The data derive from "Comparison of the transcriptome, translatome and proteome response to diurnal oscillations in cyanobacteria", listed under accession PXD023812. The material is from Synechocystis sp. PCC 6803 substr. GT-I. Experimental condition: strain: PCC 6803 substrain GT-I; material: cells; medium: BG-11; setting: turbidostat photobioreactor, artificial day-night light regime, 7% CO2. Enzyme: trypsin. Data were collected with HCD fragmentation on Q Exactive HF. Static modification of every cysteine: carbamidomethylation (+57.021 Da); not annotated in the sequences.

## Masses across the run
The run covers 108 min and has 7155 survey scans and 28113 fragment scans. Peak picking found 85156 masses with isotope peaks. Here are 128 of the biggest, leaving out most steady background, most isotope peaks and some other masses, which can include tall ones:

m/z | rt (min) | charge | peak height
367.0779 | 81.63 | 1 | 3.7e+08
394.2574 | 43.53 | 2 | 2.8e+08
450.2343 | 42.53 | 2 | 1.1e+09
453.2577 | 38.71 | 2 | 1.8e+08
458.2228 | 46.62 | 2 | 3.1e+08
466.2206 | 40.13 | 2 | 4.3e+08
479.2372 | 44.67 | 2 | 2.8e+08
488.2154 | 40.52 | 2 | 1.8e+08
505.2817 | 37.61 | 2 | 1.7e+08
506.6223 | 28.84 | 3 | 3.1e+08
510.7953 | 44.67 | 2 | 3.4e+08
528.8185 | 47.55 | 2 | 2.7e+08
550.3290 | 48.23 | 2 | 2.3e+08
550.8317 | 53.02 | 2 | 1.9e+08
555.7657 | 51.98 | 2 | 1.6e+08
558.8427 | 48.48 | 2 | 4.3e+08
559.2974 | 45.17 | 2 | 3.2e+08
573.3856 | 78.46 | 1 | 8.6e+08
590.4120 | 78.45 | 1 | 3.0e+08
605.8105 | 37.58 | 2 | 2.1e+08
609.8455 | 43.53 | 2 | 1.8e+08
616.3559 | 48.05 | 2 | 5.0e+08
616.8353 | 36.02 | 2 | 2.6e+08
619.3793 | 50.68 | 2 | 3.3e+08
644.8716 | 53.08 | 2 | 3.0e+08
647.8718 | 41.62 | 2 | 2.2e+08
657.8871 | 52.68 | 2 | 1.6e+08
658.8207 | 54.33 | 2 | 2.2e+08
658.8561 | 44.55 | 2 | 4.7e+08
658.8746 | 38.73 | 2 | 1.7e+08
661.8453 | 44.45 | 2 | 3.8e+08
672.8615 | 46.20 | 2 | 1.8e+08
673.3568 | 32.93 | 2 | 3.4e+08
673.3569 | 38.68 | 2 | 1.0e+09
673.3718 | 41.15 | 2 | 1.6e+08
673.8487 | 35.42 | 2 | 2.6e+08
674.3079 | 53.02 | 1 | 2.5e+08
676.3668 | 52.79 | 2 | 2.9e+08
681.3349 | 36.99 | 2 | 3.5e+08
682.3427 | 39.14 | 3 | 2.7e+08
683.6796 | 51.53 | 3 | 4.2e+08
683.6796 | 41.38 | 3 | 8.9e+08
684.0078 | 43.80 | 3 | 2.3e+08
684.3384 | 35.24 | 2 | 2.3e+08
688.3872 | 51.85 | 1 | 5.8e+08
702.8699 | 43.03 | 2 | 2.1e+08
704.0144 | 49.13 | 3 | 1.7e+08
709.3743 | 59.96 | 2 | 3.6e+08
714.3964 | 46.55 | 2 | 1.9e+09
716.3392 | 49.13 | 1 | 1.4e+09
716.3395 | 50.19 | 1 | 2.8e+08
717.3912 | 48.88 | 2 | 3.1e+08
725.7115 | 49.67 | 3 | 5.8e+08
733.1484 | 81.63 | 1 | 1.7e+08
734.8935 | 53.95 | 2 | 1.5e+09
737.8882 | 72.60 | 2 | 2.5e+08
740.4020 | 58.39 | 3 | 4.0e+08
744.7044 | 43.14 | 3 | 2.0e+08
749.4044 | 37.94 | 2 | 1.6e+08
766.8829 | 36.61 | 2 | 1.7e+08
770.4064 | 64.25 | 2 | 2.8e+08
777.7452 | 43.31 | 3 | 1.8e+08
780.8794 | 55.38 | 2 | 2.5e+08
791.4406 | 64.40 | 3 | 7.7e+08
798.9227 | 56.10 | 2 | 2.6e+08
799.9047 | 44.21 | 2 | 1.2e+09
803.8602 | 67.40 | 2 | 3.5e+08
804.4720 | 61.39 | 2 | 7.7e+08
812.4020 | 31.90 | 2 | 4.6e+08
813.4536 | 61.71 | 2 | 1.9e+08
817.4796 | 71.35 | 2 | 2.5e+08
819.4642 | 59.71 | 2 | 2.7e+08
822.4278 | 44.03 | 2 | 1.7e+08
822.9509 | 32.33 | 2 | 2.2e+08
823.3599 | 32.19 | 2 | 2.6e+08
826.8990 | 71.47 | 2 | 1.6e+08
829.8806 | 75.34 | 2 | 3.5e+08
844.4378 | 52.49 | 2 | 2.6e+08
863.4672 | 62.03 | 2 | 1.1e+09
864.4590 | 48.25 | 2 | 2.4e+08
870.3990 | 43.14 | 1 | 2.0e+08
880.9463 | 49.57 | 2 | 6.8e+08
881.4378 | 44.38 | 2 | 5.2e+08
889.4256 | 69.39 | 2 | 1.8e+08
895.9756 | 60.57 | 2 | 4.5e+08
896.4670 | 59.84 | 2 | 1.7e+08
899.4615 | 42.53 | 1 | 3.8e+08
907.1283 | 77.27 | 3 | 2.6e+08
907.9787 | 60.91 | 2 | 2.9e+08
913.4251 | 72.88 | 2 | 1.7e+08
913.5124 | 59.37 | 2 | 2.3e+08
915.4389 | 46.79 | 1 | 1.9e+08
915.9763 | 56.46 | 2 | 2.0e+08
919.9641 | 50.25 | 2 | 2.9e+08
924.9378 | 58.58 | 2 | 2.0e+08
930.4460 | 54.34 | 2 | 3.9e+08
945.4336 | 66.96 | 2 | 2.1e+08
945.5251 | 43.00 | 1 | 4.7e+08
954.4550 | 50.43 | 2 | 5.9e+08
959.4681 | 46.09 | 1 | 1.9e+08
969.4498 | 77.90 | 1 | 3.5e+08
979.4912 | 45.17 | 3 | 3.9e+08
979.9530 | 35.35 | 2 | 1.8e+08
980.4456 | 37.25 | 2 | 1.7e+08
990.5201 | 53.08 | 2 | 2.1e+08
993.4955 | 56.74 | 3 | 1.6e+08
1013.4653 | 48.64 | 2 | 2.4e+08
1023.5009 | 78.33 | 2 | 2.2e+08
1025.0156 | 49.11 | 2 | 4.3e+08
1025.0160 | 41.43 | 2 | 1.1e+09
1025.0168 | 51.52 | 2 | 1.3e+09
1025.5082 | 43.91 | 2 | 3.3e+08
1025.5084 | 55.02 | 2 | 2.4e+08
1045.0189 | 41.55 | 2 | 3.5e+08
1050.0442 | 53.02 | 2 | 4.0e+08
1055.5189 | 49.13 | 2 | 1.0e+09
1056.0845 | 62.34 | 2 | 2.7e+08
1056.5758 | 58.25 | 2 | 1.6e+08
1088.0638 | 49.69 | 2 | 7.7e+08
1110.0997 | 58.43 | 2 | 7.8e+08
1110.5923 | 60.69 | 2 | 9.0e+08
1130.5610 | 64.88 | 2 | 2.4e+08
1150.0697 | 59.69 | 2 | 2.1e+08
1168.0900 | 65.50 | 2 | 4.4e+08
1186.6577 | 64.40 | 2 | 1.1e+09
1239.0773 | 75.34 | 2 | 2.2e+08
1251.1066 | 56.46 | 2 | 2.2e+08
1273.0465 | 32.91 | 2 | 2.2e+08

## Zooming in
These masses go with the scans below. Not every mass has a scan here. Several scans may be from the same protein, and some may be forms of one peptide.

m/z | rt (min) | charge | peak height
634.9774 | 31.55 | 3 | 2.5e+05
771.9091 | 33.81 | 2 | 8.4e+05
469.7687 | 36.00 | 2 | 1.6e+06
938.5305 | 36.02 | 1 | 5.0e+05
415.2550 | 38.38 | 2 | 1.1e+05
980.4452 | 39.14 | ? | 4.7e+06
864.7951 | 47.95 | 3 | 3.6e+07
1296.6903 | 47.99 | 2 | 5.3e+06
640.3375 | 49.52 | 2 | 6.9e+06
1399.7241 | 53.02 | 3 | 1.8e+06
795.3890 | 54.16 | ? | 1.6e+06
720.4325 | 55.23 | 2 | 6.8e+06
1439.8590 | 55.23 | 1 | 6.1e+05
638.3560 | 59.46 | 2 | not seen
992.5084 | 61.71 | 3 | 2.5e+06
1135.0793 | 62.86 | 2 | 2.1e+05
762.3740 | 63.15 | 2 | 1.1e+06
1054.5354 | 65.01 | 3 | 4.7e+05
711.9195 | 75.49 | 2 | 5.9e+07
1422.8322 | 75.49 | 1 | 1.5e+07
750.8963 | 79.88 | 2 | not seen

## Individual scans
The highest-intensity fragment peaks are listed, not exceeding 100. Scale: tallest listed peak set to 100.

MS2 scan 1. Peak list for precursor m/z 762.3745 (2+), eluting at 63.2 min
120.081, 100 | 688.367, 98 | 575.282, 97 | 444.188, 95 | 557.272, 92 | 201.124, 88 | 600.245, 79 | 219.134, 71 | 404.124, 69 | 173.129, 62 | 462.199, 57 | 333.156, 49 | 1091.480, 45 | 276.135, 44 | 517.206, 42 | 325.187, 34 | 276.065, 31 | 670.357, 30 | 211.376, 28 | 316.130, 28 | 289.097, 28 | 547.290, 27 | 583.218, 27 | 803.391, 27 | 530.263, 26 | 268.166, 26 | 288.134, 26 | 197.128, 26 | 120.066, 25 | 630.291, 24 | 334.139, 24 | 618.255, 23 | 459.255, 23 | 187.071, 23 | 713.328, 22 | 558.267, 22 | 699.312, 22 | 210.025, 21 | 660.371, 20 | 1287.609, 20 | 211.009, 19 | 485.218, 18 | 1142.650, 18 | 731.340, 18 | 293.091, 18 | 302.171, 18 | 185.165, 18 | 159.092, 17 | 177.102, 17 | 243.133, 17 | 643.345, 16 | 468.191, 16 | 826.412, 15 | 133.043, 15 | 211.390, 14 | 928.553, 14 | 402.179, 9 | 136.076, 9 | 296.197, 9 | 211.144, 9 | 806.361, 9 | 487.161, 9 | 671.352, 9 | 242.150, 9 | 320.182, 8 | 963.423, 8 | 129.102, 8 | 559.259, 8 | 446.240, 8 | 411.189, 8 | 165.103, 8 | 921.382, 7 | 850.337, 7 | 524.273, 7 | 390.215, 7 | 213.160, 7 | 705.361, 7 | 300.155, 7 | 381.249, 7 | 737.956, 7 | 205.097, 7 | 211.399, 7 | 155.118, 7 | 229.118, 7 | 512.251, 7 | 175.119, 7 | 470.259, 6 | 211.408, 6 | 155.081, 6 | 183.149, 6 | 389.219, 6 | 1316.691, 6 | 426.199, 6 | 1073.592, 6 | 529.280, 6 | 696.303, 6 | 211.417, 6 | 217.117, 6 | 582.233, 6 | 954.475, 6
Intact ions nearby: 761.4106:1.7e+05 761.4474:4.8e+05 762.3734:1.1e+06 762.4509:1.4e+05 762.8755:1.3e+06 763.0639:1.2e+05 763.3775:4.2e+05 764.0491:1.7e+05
What each peak is: [(120.07, "y1"), (219.13, "y2"), (320.18, "y3"), (187.07, "b2"), (334.14, "b3"), (462.20, "b4"), (575.28, "b5"), (688.37, "b6"), (803.39, "b7"), (963.42, "b8"), (1091.48, "b9"), (201.12, "y2-H2O"), (302.17, "y3-H2O"), (316.13, "b3-H2O"), (444.19, "b4-H2O"), (557.27, "b5-H2O"), (670.36, "b6-H2O"), (1287.61, "b11-H2O"), (547.29, "a5"), (660.37, "a6"), (177.10, "int GF-CO"), (205.10, "int GF"), (229.12, "int ID"), (242.15, "int QL"), (276.07, "int DC"), (276.14, "int FQ"), (289.10, "int CQ"), (333.16, "int GFQ"), (389.22, "int FQL"), (402.18, "int CQL"), (404.12, "int DCQ"), (446.24, "int GFQL"), (470.26, "int QLID"), (517.21, "int IDCQ"), (120.08, "Imm-F"), (133.04, "Imm-C(cam)")]
Ranked matches: {"EGFQLIDCQLTVT": "high"}
Protein: Ferric uptake regulation protein (fur, P74739)

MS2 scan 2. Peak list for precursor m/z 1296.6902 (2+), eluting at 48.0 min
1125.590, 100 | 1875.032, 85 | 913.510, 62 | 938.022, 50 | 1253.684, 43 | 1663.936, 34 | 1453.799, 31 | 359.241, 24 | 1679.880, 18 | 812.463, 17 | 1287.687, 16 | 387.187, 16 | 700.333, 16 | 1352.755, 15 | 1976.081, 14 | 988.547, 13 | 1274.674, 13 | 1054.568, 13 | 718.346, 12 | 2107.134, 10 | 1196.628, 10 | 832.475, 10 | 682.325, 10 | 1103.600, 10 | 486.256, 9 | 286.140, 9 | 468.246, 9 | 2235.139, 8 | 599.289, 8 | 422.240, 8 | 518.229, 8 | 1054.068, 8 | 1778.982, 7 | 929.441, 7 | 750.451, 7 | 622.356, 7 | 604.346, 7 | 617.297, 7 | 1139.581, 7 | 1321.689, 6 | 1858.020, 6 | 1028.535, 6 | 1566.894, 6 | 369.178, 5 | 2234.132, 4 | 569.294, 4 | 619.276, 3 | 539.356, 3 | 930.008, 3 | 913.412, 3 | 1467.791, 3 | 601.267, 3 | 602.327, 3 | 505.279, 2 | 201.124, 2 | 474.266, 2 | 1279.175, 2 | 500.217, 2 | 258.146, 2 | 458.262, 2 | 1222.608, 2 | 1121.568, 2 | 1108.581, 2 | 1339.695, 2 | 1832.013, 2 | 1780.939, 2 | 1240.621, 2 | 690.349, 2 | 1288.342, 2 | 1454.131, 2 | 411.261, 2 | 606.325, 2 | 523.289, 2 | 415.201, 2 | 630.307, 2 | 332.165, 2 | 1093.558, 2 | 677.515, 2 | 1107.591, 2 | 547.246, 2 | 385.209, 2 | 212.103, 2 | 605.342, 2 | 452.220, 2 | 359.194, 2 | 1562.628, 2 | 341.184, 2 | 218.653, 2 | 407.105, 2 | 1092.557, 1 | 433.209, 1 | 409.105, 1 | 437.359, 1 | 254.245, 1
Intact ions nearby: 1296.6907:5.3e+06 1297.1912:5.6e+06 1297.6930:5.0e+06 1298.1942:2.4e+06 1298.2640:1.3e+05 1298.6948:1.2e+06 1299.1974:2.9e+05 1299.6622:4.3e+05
What each peak is: [(359.24, "y3"), (474.27, "y4"), (602.33, "y5"), (812.46, "y7"), (913.51, "y8"), (1028.54, "y9"), (1125.59, "y10"), (1253.68, "y11"), (1352.76, "y12"), (1453.80, "y13"), (1566.89, "y14"), (1663.94, "y15"), (832.48, "y15++"), (1875.03, "y17"), (938.02, "y17++"), (1976.08, "y18"), (988.55, "y18++"), (2107.13, "y19"), (1054.07, "y19++"), (1103.60, "y20++"), (1196.63, "y22++"), (201.12, "b2"), (258.15, "b3"), (387.19, "b4"), (486.26, "b5"), (617.30, "b6"), (718.35, "b7"), (929.44, "b9"), (1139.58, "b11"), (1240.62, "b12"), (1339.70, "b13"), (1467.79, "b14"), (1679.88, "b16"), (2234.13, "b21"), (1107.59, "y10-H2O"), (1858.02, "y17-NH3"), (369.18, "b4-H2O"), (468.25, "b5-H2O"), (599.29, "b6-H2O"), (700.33, "b7-H2O"), (1121.57, "b11-H2O"), (1222.61, "b12-H2O"), (1321.69, "b13-H2O"), (359.19, "a4"), (458.26, "a5"), (690.35, "a7"), (1287.69, "parent-H2O++"), (212.10, "int PN"), (286.14, "int VGE"), (332.17, "int VMT"), (341.18, "int KPD"), (385.21, "int VGEV"), (411.26, "int PITV"), (422.24, "int PNPI"), (523.29, "int PNPIT"), (539.36, "int PITVK"), (622.36, "int PNPITV"), (1054.57, "y19++ isotope"), (2235.14, "b21 isotope")]
Ranked matches: {"TVGEVMTPNPITVKPDTPLQDAIR": "high"}
Protein: IMP dehydrogenase (guaB, Q55552)

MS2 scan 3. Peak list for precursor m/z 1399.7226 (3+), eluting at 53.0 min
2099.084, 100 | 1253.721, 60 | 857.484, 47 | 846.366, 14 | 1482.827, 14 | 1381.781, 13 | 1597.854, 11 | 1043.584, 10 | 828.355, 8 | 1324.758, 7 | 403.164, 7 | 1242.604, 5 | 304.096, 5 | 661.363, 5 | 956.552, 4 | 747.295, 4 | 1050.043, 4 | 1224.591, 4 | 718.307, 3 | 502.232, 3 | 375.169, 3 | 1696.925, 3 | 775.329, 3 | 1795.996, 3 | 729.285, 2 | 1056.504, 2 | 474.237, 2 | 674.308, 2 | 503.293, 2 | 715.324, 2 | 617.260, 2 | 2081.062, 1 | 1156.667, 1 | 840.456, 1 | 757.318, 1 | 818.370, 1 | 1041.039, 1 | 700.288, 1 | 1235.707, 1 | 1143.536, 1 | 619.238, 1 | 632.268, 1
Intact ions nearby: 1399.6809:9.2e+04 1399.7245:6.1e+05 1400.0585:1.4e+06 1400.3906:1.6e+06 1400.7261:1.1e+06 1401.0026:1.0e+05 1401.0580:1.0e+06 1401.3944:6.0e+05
What each peak is: no ion series assigned
Ranked matches: none found

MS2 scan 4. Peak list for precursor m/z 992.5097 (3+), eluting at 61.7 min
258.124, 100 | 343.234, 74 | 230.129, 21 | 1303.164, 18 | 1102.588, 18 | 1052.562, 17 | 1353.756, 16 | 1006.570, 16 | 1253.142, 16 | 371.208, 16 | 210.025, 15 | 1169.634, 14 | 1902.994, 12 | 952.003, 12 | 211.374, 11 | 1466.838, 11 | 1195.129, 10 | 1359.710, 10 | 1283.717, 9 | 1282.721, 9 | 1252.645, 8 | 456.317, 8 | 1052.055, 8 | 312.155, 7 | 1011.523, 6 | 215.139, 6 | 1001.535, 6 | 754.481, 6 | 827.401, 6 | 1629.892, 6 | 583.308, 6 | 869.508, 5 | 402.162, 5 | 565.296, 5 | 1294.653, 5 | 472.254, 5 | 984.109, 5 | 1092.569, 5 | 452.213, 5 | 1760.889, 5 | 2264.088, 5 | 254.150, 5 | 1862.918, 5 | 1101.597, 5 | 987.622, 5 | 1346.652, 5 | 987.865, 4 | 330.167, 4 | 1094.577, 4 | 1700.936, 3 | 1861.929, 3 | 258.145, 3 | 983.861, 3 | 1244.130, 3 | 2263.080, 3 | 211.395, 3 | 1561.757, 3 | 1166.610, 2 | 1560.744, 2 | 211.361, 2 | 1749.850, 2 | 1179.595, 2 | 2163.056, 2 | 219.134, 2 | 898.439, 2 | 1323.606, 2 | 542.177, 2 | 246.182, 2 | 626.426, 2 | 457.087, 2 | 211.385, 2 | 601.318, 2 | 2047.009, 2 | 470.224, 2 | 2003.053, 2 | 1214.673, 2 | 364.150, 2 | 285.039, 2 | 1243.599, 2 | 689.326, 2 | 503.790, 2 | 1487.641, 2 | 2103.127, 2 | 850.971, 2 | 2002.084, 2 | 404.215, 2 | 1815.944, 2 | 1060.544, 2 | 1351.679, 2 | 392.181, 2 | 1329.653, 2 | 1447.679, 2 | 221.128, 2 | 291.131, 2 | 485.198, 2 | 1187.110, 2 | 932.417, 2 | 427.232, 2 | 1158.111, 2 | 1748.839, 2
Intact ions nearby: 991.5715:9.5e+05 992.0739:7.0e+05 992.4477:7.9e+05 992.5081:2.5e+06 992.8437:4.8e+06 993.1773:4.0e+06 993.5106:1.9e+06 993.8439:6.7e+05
What each peak is: [(246.18, "y2"), (343.23, "y3"), (456.32, "y4"), (626.43, "y6"), (754.48, "y7"), (869.51, "y8"), (1006.57, "y9"), (503.79, "y9++"), (1169.63, "y10"), (1282.72, "y11"), (1353.76, "y12"), (1466.84, "y13"), (1629.89, "y14"), (1700.94, "y15"), (850.97, "y15++"), (1815.94, "y16"), (1902.99, "y17"), (952.00, "y17++"), (2002.08, "y18"), (1001.54, "y18++"), (2103.13, "y19"), (1052.06, "y19++"), (1102.59, "y20++"), (1166.61, "y21++"), (1195.13, "y22++"), (1252.65, "y23++"), (1303.16, "y24++"), (1359.71, "y25++"), (258.12, "b2"), (371.21, "b3"), (472.25, "b4"), (1158.11, "y21-NH3++"), (1244.13, "y23-NH3++"), (1294.65, "y24-NH3++"), (230.13, "a2"), (215.14, "int LT"), (312.16, "int LTD-H2O"), (330.17, "int LTD"), (402.16, "int TDGQ"), (1052.56, "y19++ isotope"), (1253.14, "y23++ isotope"), (1283.72, "y11 isotope")]
Ranked matches: {"AWLTDGQTTVSDAYLALYHDQGLIPVK": "high"}
Protein: 4-hydroxythreonine-4-phosphate dehydrogenase (pdxA, Q55982)

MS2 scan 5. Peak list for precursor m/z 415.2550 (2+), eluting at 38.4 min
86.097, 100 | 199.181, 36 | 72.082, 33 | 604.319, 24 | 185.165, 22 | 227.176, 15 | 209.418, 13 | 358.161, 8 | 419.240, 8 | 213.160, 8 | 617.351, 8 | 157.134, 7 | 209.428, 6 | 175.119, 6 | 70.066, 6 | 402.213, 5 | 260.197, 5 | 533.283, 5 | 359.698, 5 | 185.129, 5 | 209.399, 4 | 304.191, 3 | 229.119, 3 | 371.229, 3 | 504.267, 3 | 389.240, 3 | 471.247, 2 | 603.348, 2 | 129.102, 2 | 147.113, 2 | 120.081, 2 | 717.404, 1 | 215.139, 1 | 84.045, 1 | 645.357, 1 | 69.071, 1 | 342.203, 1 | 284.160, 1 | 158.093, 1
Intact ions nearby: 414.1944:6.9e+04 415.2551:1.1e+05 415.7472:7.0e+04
What each peak is: [(147.11, "y1"), (260.20, "y2"), (389.24, "y3"), (504.27, "y4"), (617.35, "y5"), (213.16, "b2"), (129.10, "y1-H2O"), (371.23, "y3-H2O"), (185.17, "a2"), (199.18, "int LL-CO"), (227.18, "int LL"), (229.12, "int LD"), (342.20, "int LLD"), (358.16, "int LDE"), (471.25, "int LLDE"), (72.08, "Imm-V"), (84.05, "Imm-E-H2O"), (86.10, "Imm-L/I")]
Ranked matches: {"VLLDEIK": "high"}
Protein: Cation or drug efflux system protein (slr0369, Q55584)

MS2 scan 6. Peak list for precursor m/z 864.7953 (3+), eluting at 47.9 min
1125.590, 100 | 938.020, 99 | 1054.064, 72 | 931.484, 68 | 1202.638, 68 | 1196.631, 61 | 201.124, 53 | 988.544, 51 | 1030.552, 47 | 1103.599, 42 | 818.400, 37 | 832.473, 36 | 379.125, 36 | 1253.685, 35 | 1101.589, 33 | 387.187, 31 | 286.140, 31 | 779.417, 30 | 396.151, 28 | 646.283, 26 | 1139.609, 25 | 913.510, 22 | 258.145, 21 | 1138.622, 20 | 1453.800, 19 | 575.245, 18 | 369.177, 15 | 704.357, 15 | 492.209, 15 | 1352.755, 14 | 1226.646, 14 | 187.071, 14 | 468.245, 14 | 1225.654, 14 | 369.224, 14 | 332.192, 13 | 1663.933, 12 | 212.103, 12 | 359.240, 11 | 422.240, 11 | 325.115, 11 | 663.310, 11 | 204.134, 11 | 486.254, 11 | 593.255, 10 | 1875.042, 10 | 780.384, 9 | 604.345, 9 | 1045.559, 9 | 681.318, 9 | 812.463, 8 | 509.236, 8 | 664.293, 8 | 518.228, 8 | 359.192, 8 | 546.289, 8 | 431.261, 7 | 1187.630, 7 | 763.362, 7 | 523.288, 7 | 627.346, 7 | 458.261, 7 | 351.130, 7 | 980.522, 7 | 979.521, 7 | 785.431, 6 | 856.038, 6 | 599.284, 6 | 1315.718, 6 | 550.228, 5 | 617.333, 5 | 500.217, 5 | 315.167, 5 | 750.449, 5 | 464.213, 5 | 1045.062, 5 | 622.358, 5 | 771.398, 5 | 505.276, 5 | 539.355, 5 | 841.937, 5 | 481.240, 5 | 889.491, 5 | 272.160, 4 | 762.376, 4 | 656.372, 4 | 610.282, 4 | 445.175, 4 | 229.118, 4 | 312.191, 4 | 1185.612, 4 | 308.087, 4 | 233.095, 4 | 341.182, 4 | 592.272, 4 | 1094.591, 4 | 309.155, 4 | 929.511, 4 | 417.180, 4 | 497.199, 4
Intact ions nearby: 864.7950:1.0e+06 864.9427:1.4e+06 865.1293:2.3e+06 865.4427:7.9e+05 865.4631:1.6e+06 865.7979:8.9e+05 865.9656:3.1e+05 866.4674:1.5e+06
The same neutral mass as scan 2, in a different charge state and at about the same time. Recurring here: scan 2's y15, y15++, y17, y17++, y18++, y19++, y20++ and y22++.
What each peak is: [(359.24, "y3"), (812.46, "y7"), (913.51, "y8"), (1125.59, "y10"), (1253.69, "y11"), (627.35, "y11++"), (1352.76, "y12"), (1453.80, "y13"), (1663.93, "y15"), (832.47, "y15++"), (889.49, "y16++"), (1875.04, "y17"), (938.02, "y17++"), (988.54, "y18++"), (1054.06, "y19++"), (1103.60, "y20++"), (1196.63, "y22++"), (201.12, "b2"), (258.15, "b3"), (387.19, "b4"), (486.25, "b5"), (929.51, "y17-NH3++"), (1045.06, "y19-H2O++"), (1045.56, "y19-NH3++"), (1094.59, "y20-H2O++"), (1187.63, "y22-H2O++"), (369.18, "b4-H2O"), (468.25, "b5-H2O"), (599.28, "b6-H2O"), (359.19, "a4"), (458.26, "a5"), (187.07, "int GE"), (212.10, "int PN"), (229.12, "int EV"), (233.10, "int MT"), (286.14, "int VGE"), (309.16, "int PNP"), (312.19, "int PIT"), (341.18, "int KPD"), (417.18, "int GEVM"), (422.24, "int PNPI"), (523.29, "int PNPIT"), (539.36, "int PITVK"), (622.36, "int PNPITV")]
Ranked matches: {"TVGEVMTPNPITVKPDTPLQDAIR": "high"}
Protein: IMP dehydrogenase (guaB, Q55552)

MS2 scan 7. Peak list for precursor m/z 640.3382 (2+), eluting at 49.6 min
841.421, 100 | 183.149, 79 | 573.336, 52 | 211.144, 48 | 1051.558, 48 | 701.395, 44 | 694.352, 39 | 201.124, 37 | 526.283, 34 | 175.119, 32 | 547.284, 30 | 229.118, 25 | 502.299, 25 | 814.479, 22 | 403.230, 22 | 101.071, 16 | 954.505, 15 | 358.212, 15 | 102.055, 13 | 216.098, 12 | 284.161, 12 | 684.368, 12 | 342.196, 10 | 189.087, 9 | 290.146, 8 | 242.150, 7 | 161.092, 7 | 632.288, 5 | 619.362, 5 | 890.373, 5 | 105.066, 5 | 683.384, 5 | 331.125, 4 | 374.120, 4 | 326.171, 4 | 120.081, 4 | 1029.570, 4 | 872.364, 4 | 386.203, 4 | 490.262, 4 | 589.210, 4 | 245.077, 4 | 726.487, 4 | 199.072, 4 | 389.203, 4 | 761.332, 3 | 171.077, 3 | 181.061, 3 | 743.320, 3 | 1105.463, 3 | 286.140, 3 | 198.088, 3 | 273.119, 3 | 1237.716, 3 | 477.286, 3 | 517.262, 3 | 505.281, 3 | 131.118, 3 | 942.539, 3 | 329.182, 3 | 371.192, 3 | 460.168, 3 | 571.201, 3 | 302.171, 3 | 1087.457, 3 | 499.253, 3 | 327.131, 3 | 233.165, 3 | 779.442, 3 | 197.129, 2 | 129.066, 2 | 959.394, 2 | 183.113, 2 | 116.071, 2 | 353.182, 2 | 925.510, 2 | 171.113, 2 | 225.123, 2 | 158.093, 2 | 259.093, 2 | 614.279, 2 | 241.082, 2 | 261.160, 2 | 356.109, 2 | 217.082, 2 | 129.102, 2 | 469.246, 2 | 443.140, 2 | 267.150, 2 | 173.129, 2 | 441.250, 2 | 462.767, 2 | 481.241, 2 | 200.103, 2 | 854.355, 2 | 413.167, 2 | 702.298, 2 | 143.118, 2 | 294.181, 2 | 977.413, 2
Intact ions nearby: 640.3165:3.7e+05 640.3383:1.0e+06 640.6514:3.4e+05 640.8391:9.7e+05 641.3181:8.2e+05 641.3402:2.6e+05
What each peak is: [(175.12, "y1"), (403.23, "y3"), (490.26, "y4"), (547.28, "y5"), (694.35, "y6"), (841.42, "y7"), (954.51, "y8"), (1051.56, "y9"), (526.28, "y9++"), (229.12, "b2"), (326.17, "b3"), (158.09, "y1-NH3"), (386.20, "y3-NH3"), (469.25, "y8-NH3++"), (201.12, "a2"), (183.15, "int PI-CO"), (211.14, "int PI"), (233.17, "int IF-CO"), (261.16, "int IF"), (358.21, "int PIF"), (505.28, "int PIFF"), (102.06, "Imm-E"), (120.08, "Imm-F")]
Ranked matches: {"VEPIFFGSVER": "high"}
Protein: Ssl2781 protein (ssl2781, P73945)
Further peaks fit a co-eluting peptide: TSLSQDEESQLQAVLDR/3 at m/z 640.32, with b2 189.09, y2 290.15, b3 302.17, b4 389.20, y4 502.30, b5 517.26, y5 573.34, b6 632.29, y6 701.40, b7 761.33, y7 814.48, b8 890.37, y8 942.54, b9 977.41, y9 1029.57, b10 1105.46

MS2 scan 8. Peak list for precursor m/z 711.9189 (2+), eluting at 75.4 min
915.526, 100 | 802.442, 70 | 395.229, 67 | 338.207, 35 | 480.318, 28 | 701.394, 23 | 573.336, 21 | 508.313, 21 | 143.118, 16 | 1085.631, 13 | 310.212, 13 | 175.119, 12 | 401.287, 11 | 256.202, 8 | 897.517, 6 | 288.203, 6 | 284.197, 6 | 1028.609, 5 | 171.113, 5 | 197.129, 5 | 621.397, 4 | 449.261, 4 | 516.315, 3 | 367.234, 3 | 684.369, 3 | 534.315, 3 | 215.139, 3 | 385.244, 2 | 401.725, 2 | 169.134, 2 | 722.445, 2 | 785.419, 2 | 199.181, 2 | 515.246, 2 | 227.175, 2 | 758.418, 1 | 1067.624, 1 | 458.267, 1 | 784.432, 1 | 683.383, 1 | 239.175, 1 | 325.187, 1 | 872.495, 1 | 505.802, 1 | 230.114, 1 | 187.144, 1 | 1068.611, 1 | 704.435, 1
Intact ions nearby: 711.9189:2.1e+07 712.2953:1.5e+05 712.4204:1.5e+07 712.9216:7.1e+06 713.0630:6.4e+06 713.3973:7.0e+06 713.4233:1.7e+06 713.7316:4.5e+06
What each peak is: [(175.12, "y1"), (288.20, "y2"), (401.29, "y3"), (516.32, "y4"), (573.34, "y5"), (701.39, "y6"), (802.44, "y7"), (401.73, "y7++"), (915.53, "y8"), (458.27, "y8++"), (1028.61, "y9"), (1085.63, "y10"), (338.21, "b3"), (395.23, "b4"), (508.31, "b5"), (621.40, "b6"), (722.45, "b7"), (683.38, "y6-H2O"), (684.37, "y6-NH3"), (784.43, "y7-H2O"), (785.42, "y7-NH3"), (897.52, "y8-H2O"), (449.26, "y8-H2O++"), (505.80, "y9-H2O++"), (1067.62, "y10-H2O"), (1068.61, "y10-NH3"), (534.32, "y10-H2O++"), (704.44, "b7-H2O"), (197.13, "a2"), (310.21, "a3"), (367.23, "a4"), (480.32, "a5"), (143.12, "int IG-CO"), (171.11, "int IG"), (187.14, "int LT-CO"), (199.18, "int LI-CO"), (215.14, "int LT"), (227.18, "int LI"), (230.11, "int TQ"), (284.20, "int LIG"), (385.24, "int GILT")]
Ranked matches: {"[Gln->pyro-Glu]-QLIGILTQGDIIR": "high"}
Protein: IMP dehydrogenase (guaB, Q55552)

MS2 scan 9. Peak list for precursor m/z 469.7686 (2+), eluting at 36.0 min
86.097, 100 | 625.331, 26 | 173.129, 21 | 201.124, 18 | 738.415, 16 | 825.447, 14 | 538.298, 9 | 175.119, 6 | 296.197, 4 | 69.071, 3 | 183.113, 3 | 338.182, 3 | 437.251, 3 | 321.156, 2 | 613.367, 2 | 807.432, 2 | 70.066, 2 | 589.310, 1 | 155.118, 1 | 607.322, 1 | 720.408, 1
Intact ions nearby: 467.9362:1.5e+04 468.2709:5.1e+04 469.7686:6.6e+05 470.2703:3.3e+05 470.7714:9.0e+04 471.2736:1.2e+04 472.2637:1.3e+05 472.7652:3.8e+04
What each peak is: [(175.12, "y1"), (338.18, "y2"), (437.25, "y3"), (538.30, "y4"), (625.33, "y5"), (738.42, "y6"), (825.45, "y7"), (201.12, "b2"), (321.16, "y2-NH3"), (607.32, "y5-H2O"), (720.41, "y6-H2O"), (807.43, "y7-H2O"), (183.11, "b2-H2O"), (296.20, "b3-H2O"), (173.13, "a2"), (86.10, "Imm-L/I")]
Ranked matches: {"ISLSTVYR": "high"}
Protein: Ferric uptake regulation protein (fur, P74739)

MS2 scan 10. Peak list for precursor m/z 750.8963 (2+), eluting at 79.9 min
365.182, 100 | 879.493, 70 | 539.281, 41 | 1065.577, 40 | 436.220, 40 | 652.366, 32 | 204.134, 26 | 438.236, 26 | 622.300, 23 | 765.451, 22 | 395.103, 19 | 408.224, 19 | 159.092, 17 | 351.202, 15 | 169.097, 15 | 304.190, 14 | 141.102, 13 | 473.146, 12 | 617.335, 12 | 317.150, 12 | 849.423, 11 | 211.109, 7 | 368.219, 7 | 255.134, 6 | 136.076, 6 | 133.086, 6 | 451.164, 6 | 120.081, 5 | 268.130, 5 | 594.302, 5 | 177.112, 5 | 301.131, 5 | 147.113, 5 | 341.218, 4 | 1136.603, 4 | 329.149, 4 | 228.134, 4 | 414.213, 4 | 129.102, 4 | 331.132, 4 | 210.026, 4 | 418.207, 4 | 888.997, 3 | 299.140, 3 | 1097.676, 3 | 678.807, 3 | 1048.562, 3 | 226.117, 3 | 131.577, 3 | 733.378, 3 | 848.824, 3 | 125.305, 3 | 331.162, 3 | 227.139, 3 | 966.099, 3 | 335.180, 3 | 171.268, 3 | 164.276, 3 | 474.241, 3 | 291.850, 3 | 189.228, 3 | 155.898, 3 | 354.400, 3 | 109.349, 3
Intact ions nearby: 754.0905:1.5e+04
What each peak is: [(147.11, "y1"), (204.13, "y2"), (351.20, "y3"), (438.24, "y4"), (539.28, "y5"), (652.37, "y6"), (765.45, "y7"), (879.49, "y8"), (1065.58, "y9"), (1136.60, "y10"), (617.34, "y11++"), (211.11, "b2"), (268.13, "b3"), (365.18, "b4"), (436.22, "b5"), (622.30, "b6"), (849.42, "b8"), (129.10, "y1-H2O"), (418.21, "b5-H2O"), (408.22, "a5"), (594.30, "a6"), (141.10, "int PA-CO"), (169.10, "int PA"), (226.12, "int GPA"), (228.13, "int NI"), (301.13, "int WN"), (341.22, "int NII"), (414.21, "int WNI"), (120.08, "Imm-F"), (159.09, "Imm-W")]
Ranked matches: {"LN[Ammonia-loss]GPAWNIITSFGK": "low"}
Protein: Molybdopterin molybdenumtransferase (moeA, Q55368), if the peptide is right

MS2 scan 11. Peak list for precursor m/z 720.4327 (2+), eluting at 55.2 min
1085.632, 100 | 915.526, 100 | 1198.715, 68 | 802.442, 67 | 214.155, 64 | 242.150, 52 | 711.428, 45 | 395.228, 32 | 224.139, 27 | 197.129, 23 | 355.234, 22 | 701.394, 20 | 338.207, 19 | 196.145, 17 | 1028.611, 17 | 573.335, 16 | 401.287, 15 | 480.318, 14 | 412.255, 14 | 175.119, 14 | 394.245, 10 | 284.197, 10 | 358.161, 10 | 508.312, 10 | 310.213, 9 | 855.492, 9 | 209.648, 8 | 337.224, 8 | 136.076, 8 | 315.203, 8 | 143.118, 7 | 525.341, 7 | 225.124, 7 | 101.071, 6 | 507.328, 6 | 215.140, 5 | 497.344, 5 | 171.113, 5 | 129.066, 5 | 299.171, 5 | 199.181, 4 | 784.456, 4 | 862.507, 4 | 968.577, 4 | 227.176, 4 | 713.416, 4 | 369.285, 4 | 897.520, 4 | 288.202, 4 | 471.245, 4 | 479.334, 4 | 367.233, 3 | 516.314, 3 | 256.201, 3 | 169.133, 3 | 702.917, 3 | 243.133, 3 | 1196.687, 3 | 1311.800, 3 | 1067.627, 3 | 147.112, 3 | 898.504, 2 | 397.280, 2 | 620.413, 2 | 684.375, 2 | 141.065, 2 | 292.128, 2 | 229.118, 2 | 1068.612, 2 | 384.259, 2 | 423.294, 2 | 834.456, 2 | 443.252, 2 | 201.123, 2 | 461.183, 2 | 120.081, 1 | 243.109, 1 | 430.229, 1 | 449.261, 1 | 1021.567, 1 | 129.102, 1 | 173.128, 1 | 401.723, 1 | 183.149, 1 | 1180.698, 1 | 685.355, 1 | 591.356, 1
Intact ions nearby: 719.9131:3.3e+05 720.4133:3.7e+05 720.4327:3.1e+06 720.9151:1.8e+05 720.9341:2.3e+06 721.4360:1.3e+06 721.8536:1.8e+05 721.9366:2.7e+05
Against scan 8, the neutral mass is about 17.03 Da heavier. Recurring here: scan 8's y4, y5, y6, y7, y7++, y8, y9 and y10. Shifted by that mass: that scan's b3 to 355.23, b4 to 412.26, b5 to 525.34.
What each peak is: [(175.12, "y1"), (288.20, "y2"), (401.29, "y3"), (516.31, "y4"), (573.34, "y5"), (701.39, "y6"), (802.44, "y7"), (401.72, "y7++"), (915.53, "y8"), (1028.61, "y9"), (1085.63, "y10"), (1198.72, "y11"), (1311.80, "y12"), (242.15, "b2"), (355.23, "b3"), (412.26, "b4"), (525.34, "b5"), (384.26, "y3-NH3"), (897.52, "y8-H2O"), (898.50, "y8-NH3"), (449.26, "y8-H2O++"), (1067.63, "y10-H2O"), (1068.61, "y10-NH3"), (1180.70, "y11-H2O"), (224.14, "b2-H2O"), (225.12, "b2-NH3"), (337.22, "b3-H2O"), (338.21, "b3-NH3"), (394.25, "b4-H2O"), (395.23, "b4-NH3"), (507.33, "b5-H2O"), (508.31, "b5-NH3"), (620.41, "b6-H2O"), (1021.57, "b10-H2O"), (101.07, "a1"), (214.16, "a2"), (497.34, "a5"), (711.43, "parent-H2O++"), (143.12, "int IG-CO"), (171.11, "int IG"), (197.13, "int LT-H2O"), (199.18, "int LI-CO"), (201.12, "int DI-CO"), (215.14, "int LT"), (227.18, "int LI"), (229.12, "int DI"), (284.20, "int LIG"), (397.28, "int LIGI")]
Ranked matches: {"QLIGILTQGDIIR": "high"}
Protein: IMP dehydrogenase (guaB, Q55552)

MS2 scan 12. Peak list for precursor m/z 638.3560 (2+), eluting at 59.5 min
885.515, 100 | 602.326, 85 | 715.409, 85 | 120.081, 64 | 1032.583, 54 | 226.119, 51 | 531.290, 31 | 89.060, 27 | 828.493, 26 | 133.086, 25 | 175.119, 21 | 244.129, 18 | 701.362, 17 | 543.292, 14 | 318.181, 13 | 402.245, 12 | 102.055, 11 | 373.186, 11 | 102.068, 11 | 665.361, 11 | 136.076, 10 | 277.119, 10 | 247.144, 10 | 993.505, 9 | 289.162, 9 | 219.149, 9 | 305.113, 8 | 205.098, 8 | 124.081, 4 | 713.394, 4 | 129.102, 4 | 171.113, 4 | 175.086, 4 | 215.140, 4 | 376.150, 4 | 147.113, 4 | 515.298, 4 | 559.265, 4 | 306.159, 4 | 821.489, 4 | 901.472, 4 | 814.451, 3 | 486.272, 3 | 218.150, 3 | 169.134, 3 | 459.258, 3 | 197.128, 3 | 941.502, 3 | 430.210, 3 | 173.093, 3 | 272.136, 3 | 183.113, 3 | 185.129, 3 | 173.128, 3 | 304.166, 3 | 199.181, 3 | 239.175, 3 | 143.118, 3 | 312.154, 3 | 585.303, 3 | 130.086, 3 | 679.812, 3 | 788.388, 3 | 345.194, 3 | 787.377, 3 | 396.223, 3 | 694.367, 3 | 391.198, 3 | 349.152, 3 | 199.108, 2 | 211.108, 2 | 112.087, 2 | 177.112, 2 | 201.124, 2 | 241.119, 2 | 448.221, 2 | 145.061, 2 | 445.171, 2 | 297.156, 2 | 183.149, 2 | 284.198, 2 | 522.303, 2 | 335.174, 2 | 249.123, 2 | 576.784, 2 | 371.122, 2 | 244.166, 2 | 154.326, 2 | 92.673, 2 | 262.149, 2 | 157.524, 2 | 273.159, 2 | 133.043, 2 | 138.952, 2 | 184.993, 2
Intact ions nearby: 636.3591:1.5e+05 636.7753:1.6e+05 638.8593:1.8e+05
What each peak is: [(175.12, "y1"), (289.16, "y2"), (402.25, "y3"), (531.29, "y4"), (602.33, "y5"), (715.41, "y6"), (828.49, "y7"), (885.52, "y8"), (1032.58, "y9"), (145.06, "b2"), (244.13, "b3"), (391.20, "b4"), (448.22, "b5"), (272.14, "y2-NH3"), (585.30, "y5-NH3"), (226.12, "b3-H2O"), (373.19, "b4-H2O"), (430.21, "b5-H2O"), (543.29, "b6-H2O"), (143.12, "int GL-CO"), (171.11, "int GL"), (185.13, "int LA"), (205.10, "int FG"), (219.15, "int VF-CO"), (247.14, "int VF"), (284.20, "int GLL"), (304.17, "int VFG"), (318.18, "int FGL"), (102.06, "Imm-E"), (112.09, "Imm-R-NH3"), (120.08, "Imm-F")]
Ranked matches: {"GSVFGLLAEINR": "high"}
Protein: Cation or drug efflux system protein (slr0369, Q55584)

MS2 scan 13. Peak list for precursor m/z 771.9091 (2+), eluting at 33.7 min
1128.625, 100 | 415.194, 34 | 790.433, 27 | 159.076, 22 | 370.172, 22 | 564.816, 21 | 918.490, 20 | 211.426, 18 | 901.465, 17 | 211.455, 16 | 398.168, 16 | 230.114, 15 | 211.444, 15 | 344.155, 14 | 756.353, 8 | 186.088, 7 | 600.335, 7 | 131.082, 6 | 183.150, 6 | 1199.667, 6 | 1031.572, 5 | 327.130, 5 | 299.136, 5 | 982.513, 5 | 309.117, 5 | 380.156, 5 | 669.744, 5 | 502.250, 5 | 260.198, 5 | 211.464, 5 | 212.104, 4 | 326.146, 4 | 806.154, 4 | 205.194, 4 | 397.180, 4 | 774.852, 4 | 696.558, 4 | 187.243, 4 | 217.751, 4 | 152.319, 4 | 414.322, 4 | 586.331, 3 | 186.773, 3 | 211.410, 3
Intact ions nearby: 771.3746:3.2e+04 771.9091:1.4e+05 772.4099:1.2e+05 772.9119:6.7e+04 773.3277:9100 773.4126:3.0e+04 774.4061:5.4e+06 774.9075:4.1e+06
What each peak is: [(260.20, "y2"), (790.43, "y8"), (918.49, "y9"), (1031.57, "y10"), (1128.63, "y11"), (564.82, "y11++"), (1199.67, "y12"), (600.34, "y12++"), (159.08, "b2"), (230.11, "b3"), (344.16, "b4"), (415.19, "b5"), (901.47, "y9-NH3"), (212.10, "b3-H2O"), (326.15, "b4-H2O"), (327.13, "b4-NH3"), (397.18, "b5-H2O"), (398.17, "b5-NH3"), (131.08, "a2"), (186.09, "int AN")]
Ranked matches: {"SAANAPIQGSSADIIK": "high"}
Protein: DNA polymerase I (polA, Q55971)

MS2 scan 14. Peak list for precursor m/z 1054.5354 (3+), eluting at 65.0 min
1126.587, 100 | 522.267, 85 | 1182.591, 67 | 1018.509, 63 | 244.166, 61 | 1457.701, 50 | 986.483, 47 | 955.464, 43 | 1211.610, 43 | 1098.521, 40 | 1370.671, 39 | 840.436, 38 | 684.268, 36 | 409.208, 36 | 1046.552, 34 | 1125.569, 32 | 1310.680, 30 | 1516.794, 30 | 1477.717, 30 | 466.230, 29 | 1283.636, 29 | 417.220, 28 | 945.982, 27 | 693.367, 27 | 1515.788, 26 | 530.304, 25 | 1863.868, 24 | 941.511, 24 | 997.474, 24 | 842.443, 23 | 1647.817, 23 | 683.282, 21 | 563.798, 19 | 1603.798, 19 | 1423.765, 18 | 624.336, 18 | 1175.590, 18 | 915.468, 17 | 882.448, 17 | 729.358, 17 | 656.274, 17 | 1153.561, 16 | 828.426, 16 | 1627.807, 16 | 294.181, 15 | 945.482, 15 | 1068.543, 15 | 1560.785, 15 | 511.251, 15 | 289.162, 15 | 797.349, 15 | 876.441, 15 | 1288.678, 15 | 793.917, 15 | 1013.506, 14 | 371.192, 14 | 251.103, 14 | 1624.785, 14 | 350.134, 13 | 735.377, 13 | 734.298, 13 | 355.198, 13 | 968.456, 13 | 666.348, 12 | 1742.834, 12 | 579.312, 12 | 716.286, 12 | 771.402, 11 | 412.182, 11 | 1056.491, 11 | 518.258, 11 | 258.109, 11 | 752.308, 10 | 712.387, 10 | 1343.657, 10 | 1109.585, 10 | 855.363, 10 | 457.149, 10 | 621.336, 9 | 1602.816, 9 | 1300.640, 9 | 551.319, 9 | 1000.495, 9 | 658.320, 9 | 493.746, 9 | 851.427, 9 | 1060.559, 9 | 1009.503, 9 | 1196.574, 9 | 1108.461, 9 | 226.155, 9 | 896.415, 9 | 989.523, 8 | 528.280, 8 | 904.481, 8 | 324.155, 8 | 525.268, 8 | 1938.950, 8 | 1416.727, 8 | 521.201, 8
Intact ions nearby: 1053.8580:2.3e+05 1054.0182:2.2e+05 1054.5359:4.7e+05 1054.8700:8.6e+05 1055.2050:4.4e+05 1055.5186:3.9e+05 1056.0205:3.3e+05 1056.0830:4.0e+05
What each peak is: [(289.16, "y2"), (417.22, "y3"), (530.30, "y4"), (693.37, "y5"), (840.44, "y6"), (955.46, "y7"), (1068.54, "y8"), (1125.57, "y9"), (1182.59, "y10"), (1283.64, "y11"), (1370.67, "y12"), (1457.70, "y13"), (729.36, "y13++"), (1627.81, "y15"), (1742.83, "y16"), (1938.95, "y18"), (1018.51, "y19++"), (525.27, "b5"), (624.34, "b6"), (771.40, "b7"), (842.44, "b8"), (941.51, "b9"), (1126.59, "b11"), (1009.50, "y19-H2O++"), (294.18, "int PPV"), (409.21, "int PPVD"), (412.18, "int PDAQ"), (466.23, "int PPVDG"), (511.25, "int PDAQV"), (579.31, "int PPVDGL"), (658.32, "int PDAQVF")]
Ranked matches: {"IPDAQVFAVNAPPVDGLSSTGGLDFYIQNR": "high"}
Protein: Cation or drug efflux system protein (slr0369, Q55584)
Further peaks fit a co-eluting peptide: GEYLSGSQLDALSATVAEGNK/2 at m/z 1055.52, with b3 350.13, y5 518.26, y9 876.44, y10 989.52, y11 1060.56, y12 1175.59, y13 1288.68, y14 1416.73, y16 1560.79, y17 1647.82

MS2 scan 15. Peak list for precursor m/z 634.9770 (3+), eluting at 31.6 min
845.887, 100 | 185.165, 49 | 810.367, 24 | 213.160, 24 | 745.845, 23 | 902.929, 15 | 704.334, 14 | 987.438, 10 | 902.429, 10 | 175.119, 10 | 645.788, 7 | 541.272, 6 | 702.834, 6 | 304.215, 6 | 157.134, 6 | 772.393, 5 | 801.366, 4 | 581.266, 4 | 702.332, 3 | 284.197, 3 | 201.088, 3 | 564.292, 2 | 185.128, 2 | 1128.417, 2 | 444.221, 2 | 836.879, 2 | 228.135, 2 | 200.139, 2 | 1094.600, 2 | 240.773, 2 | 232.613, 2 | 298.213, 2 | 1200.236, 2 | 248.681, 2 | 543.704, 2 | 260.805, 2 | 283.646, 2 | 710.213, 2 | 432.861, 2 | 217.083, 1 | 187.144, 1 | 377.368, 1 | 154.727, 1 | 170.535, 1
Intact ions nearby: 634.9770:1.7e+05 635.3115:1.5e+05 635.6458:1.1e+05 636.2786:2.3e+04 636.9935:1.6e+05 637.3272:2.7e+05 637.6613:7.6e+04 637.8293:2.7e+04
What each peak is: [(175.12, "y1"), (444.22, "y4"), (541.27, "y5"), (704.33, "y6"), (581.27, "y10++"), (645.79, "y11++"), (702.33, "y12++"), (745.85, "y13++"), (810.37, "y14++"), (845.89, "y15++"), (902.43, "y16++"), (213.16, "b2"), (284.20, "b3"), (836.88, "y15-H2O++"), (185.17, "a2"), (157.13, "int LA-CO"), (185.13, "int LA"), (201.09, "int AE"), (217.08, "int ES"), (902.93, "y16++ isotope")]
Ranked matches: {"VLAESIEADRDYPPGDR": "high"}
Protein: Molybdopterin molybdenumtransferase (moeA, Q55368)

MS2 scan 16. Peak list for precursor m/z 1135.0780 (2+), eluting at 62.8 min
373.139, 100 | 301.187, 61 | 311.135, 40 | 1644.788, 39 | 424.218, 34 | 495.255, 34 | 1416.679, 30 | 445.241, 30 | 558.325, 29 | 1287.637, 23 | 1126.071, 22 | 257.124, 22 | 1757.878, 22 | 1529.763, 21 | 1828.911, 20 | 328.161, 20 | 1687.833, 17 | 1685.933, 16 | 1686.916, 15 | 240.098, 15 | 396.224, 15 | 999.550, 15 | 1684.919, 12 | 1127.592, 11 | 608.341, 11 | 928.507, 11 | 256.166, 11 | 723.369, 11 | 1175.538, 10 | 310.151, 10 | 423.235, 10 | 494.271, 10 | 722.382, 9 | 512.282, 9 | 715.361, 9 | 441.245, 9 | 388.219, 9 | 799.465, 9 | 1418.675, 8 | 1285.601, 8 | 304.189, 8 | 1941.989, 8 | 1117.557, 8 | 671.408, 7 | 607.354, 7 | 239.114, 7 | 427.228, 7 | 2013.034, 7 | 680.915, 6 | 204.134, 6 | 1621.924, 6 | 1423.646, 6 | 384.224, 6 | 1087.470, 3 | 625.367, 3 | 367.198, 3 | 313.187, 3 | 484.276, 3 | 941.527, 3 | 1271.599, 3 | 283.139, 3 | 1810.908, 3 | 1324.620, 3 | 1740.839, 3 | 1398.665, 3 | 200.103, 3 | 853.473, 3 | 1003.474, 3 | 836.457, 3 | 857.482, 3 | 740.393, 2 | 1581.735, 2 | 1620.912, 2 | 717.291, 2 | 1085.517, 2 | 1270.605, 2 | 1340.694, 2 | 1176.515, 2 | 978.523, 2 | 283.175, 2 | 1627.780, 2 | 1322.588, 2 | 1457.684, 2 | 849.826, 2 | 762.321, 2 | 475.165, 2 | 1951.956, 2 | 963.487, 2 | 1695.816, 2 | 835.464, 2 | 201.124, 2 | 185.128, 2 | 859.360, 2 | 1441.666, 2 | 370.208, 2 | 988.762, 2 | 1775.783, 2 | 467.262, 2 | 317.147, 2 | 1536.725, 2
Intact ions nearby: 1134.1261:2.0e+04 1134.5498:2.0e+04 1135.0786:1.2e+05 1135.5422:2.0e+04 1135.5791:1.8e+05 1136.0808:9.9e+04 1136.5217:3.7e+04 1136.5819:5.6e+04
What each peak is: [(204.13, "y2"), (301.19, "y3"), (388.22, "y4"), (445.24, "y5"), (558.33, "y6"), (671.41, "y7"), (799.47, "y8"), (928.51, "y9"), (999.55, "y10"), (1287.64, "y12"), (1416.68, "y13"), (1529.76, "y14"), (1644.79, "y15"), (1757.88, "y16"), (1828.91, "y17"), (1941.99, "y18"), (2013.03, "y19"), (257.12, "b2"), (328.16, "b3"), (441.25, "b4"), (512.28, "b5"), (625.37, "b6"), (740.39, "b7"), (853.47, "b8"), (1270.61, "b11"), (283.18, "y3-H2O"), (370.21, "y4-H2O"), (427.23, "y5-H2O"), (1398.67, "y13-H2O"), (1740.84, "y16-NH3"), (1810.91, "y17-H2O"), (239.11, "b2-H2O"), (240.10, "b2-NH3"), (310.15, "b3-H2O"), (311.14, "b3-NH3"), (423.24, "b4-H2O"), (424.22, "b4-NH3"), (494.27, "b5-H2O"), (495.26, "b5-NH3"), (607.35, "b6-H2O"), (608.34, "b6-NH3"), (722.38, "b7-H2O"), (723.37, "b7-NH3"), (835.46, "b8-H2O"), (836.46, "b8-NH3"), (1324.62, "b12-NH3"), (1951.96, "b18-NH3"), (1126.07, "parent-H2O++"), (185.13, "int AL"), (200.10, "int QA"), (256.17, "int ALA"), (313.19, "int QAL"), (384.22, "int QALA"), (484.28, "int EQIL"), (1271.60, "b11 isotope")]
Ranked matches: {"QQALALDIECQAEQILGSPGK": "high"}
Protein: Universal stress protein Slr1101 (slr1101, P72745)

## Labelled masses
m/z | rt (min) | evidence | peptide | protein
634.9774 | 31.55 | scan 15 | VLAESIEADRDYPPGDR | moeA
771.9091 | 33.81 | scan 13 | SAANAPIQGSSADIIK | polA
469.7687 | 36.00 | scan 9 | ISLSTVYR | fur
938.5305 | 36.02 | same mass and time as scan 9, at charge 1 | ISLSTVYR | fur
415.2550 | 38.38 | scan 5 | VLLDEIK | Cation or drug efflux system protein (Q55584)
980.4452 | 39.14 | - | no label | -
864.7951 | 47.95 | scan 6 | TVGEVMTPNPITVKPDTPLQDAIR | guaB
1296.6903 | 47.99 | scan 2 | TVGEVMTPNPITVKPDTPLQDAIR | guaB
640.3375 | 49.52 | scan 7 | VEPIFFGSVER | Ssl2781 protein (P73945)
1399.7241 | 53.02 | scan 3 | no label | -
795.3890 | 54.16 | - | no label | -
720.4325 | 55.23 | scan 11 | QLIGILTQGDIIR | guaB
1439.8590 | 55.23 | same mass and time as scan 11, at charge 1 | QLIGILTQGDIIR | guaB
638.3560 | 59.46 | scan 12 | GSVFGLLAEINR | Cation or drug efflux system protein (Q55584)
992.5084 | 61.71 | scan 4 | AWLTDGQTTVSDAYLALYHDQGLIPVK | pdxA
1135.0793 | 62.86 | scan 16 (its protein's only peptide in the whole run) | QQALALDIECQAEQILGSPGK | slr1101 (rests on one peptide)
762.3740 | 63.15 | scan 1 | EGFQLIDCQLTVT | fur
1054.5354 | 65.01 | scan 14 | IPDAQVFAVNAPPVDGLSSTGGLDFYIQNR | Cation or drug efflux system protein (Q55584)
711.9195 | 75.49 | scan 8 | [Gln->pyro-Glu]-QLIGILTQGDIIR | guaB
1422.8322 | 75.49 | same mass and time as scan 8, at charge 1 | [Gln->pyro-Glu]-QLIGILTQGDIIR | guaB
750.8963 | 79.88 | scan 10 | LN[Ammonia-loss]GPAWNIITSFGK (uncertain) | moeA, if the peptide is right

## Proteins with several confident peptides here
- Scans 1 and 9: 2 peptides of Ferric uptake regulation protein (fur, P74739). These scans cover residues 55-62 and 125-137 of its 165 residues.
- Scans 2, 6, 8 and 11: 2 peptides of IMP dehydrogenase (guaB, Q55552). These scans cover residues 4-27 and 136-148 of its 155 residues.
- Scans 5, 12 and 14: 3 peptides of Cation or drug efflux system protein (slr0369, Q55584). These scans cover residues 170-176, 647-658 and 664-693 of its 1083 residues.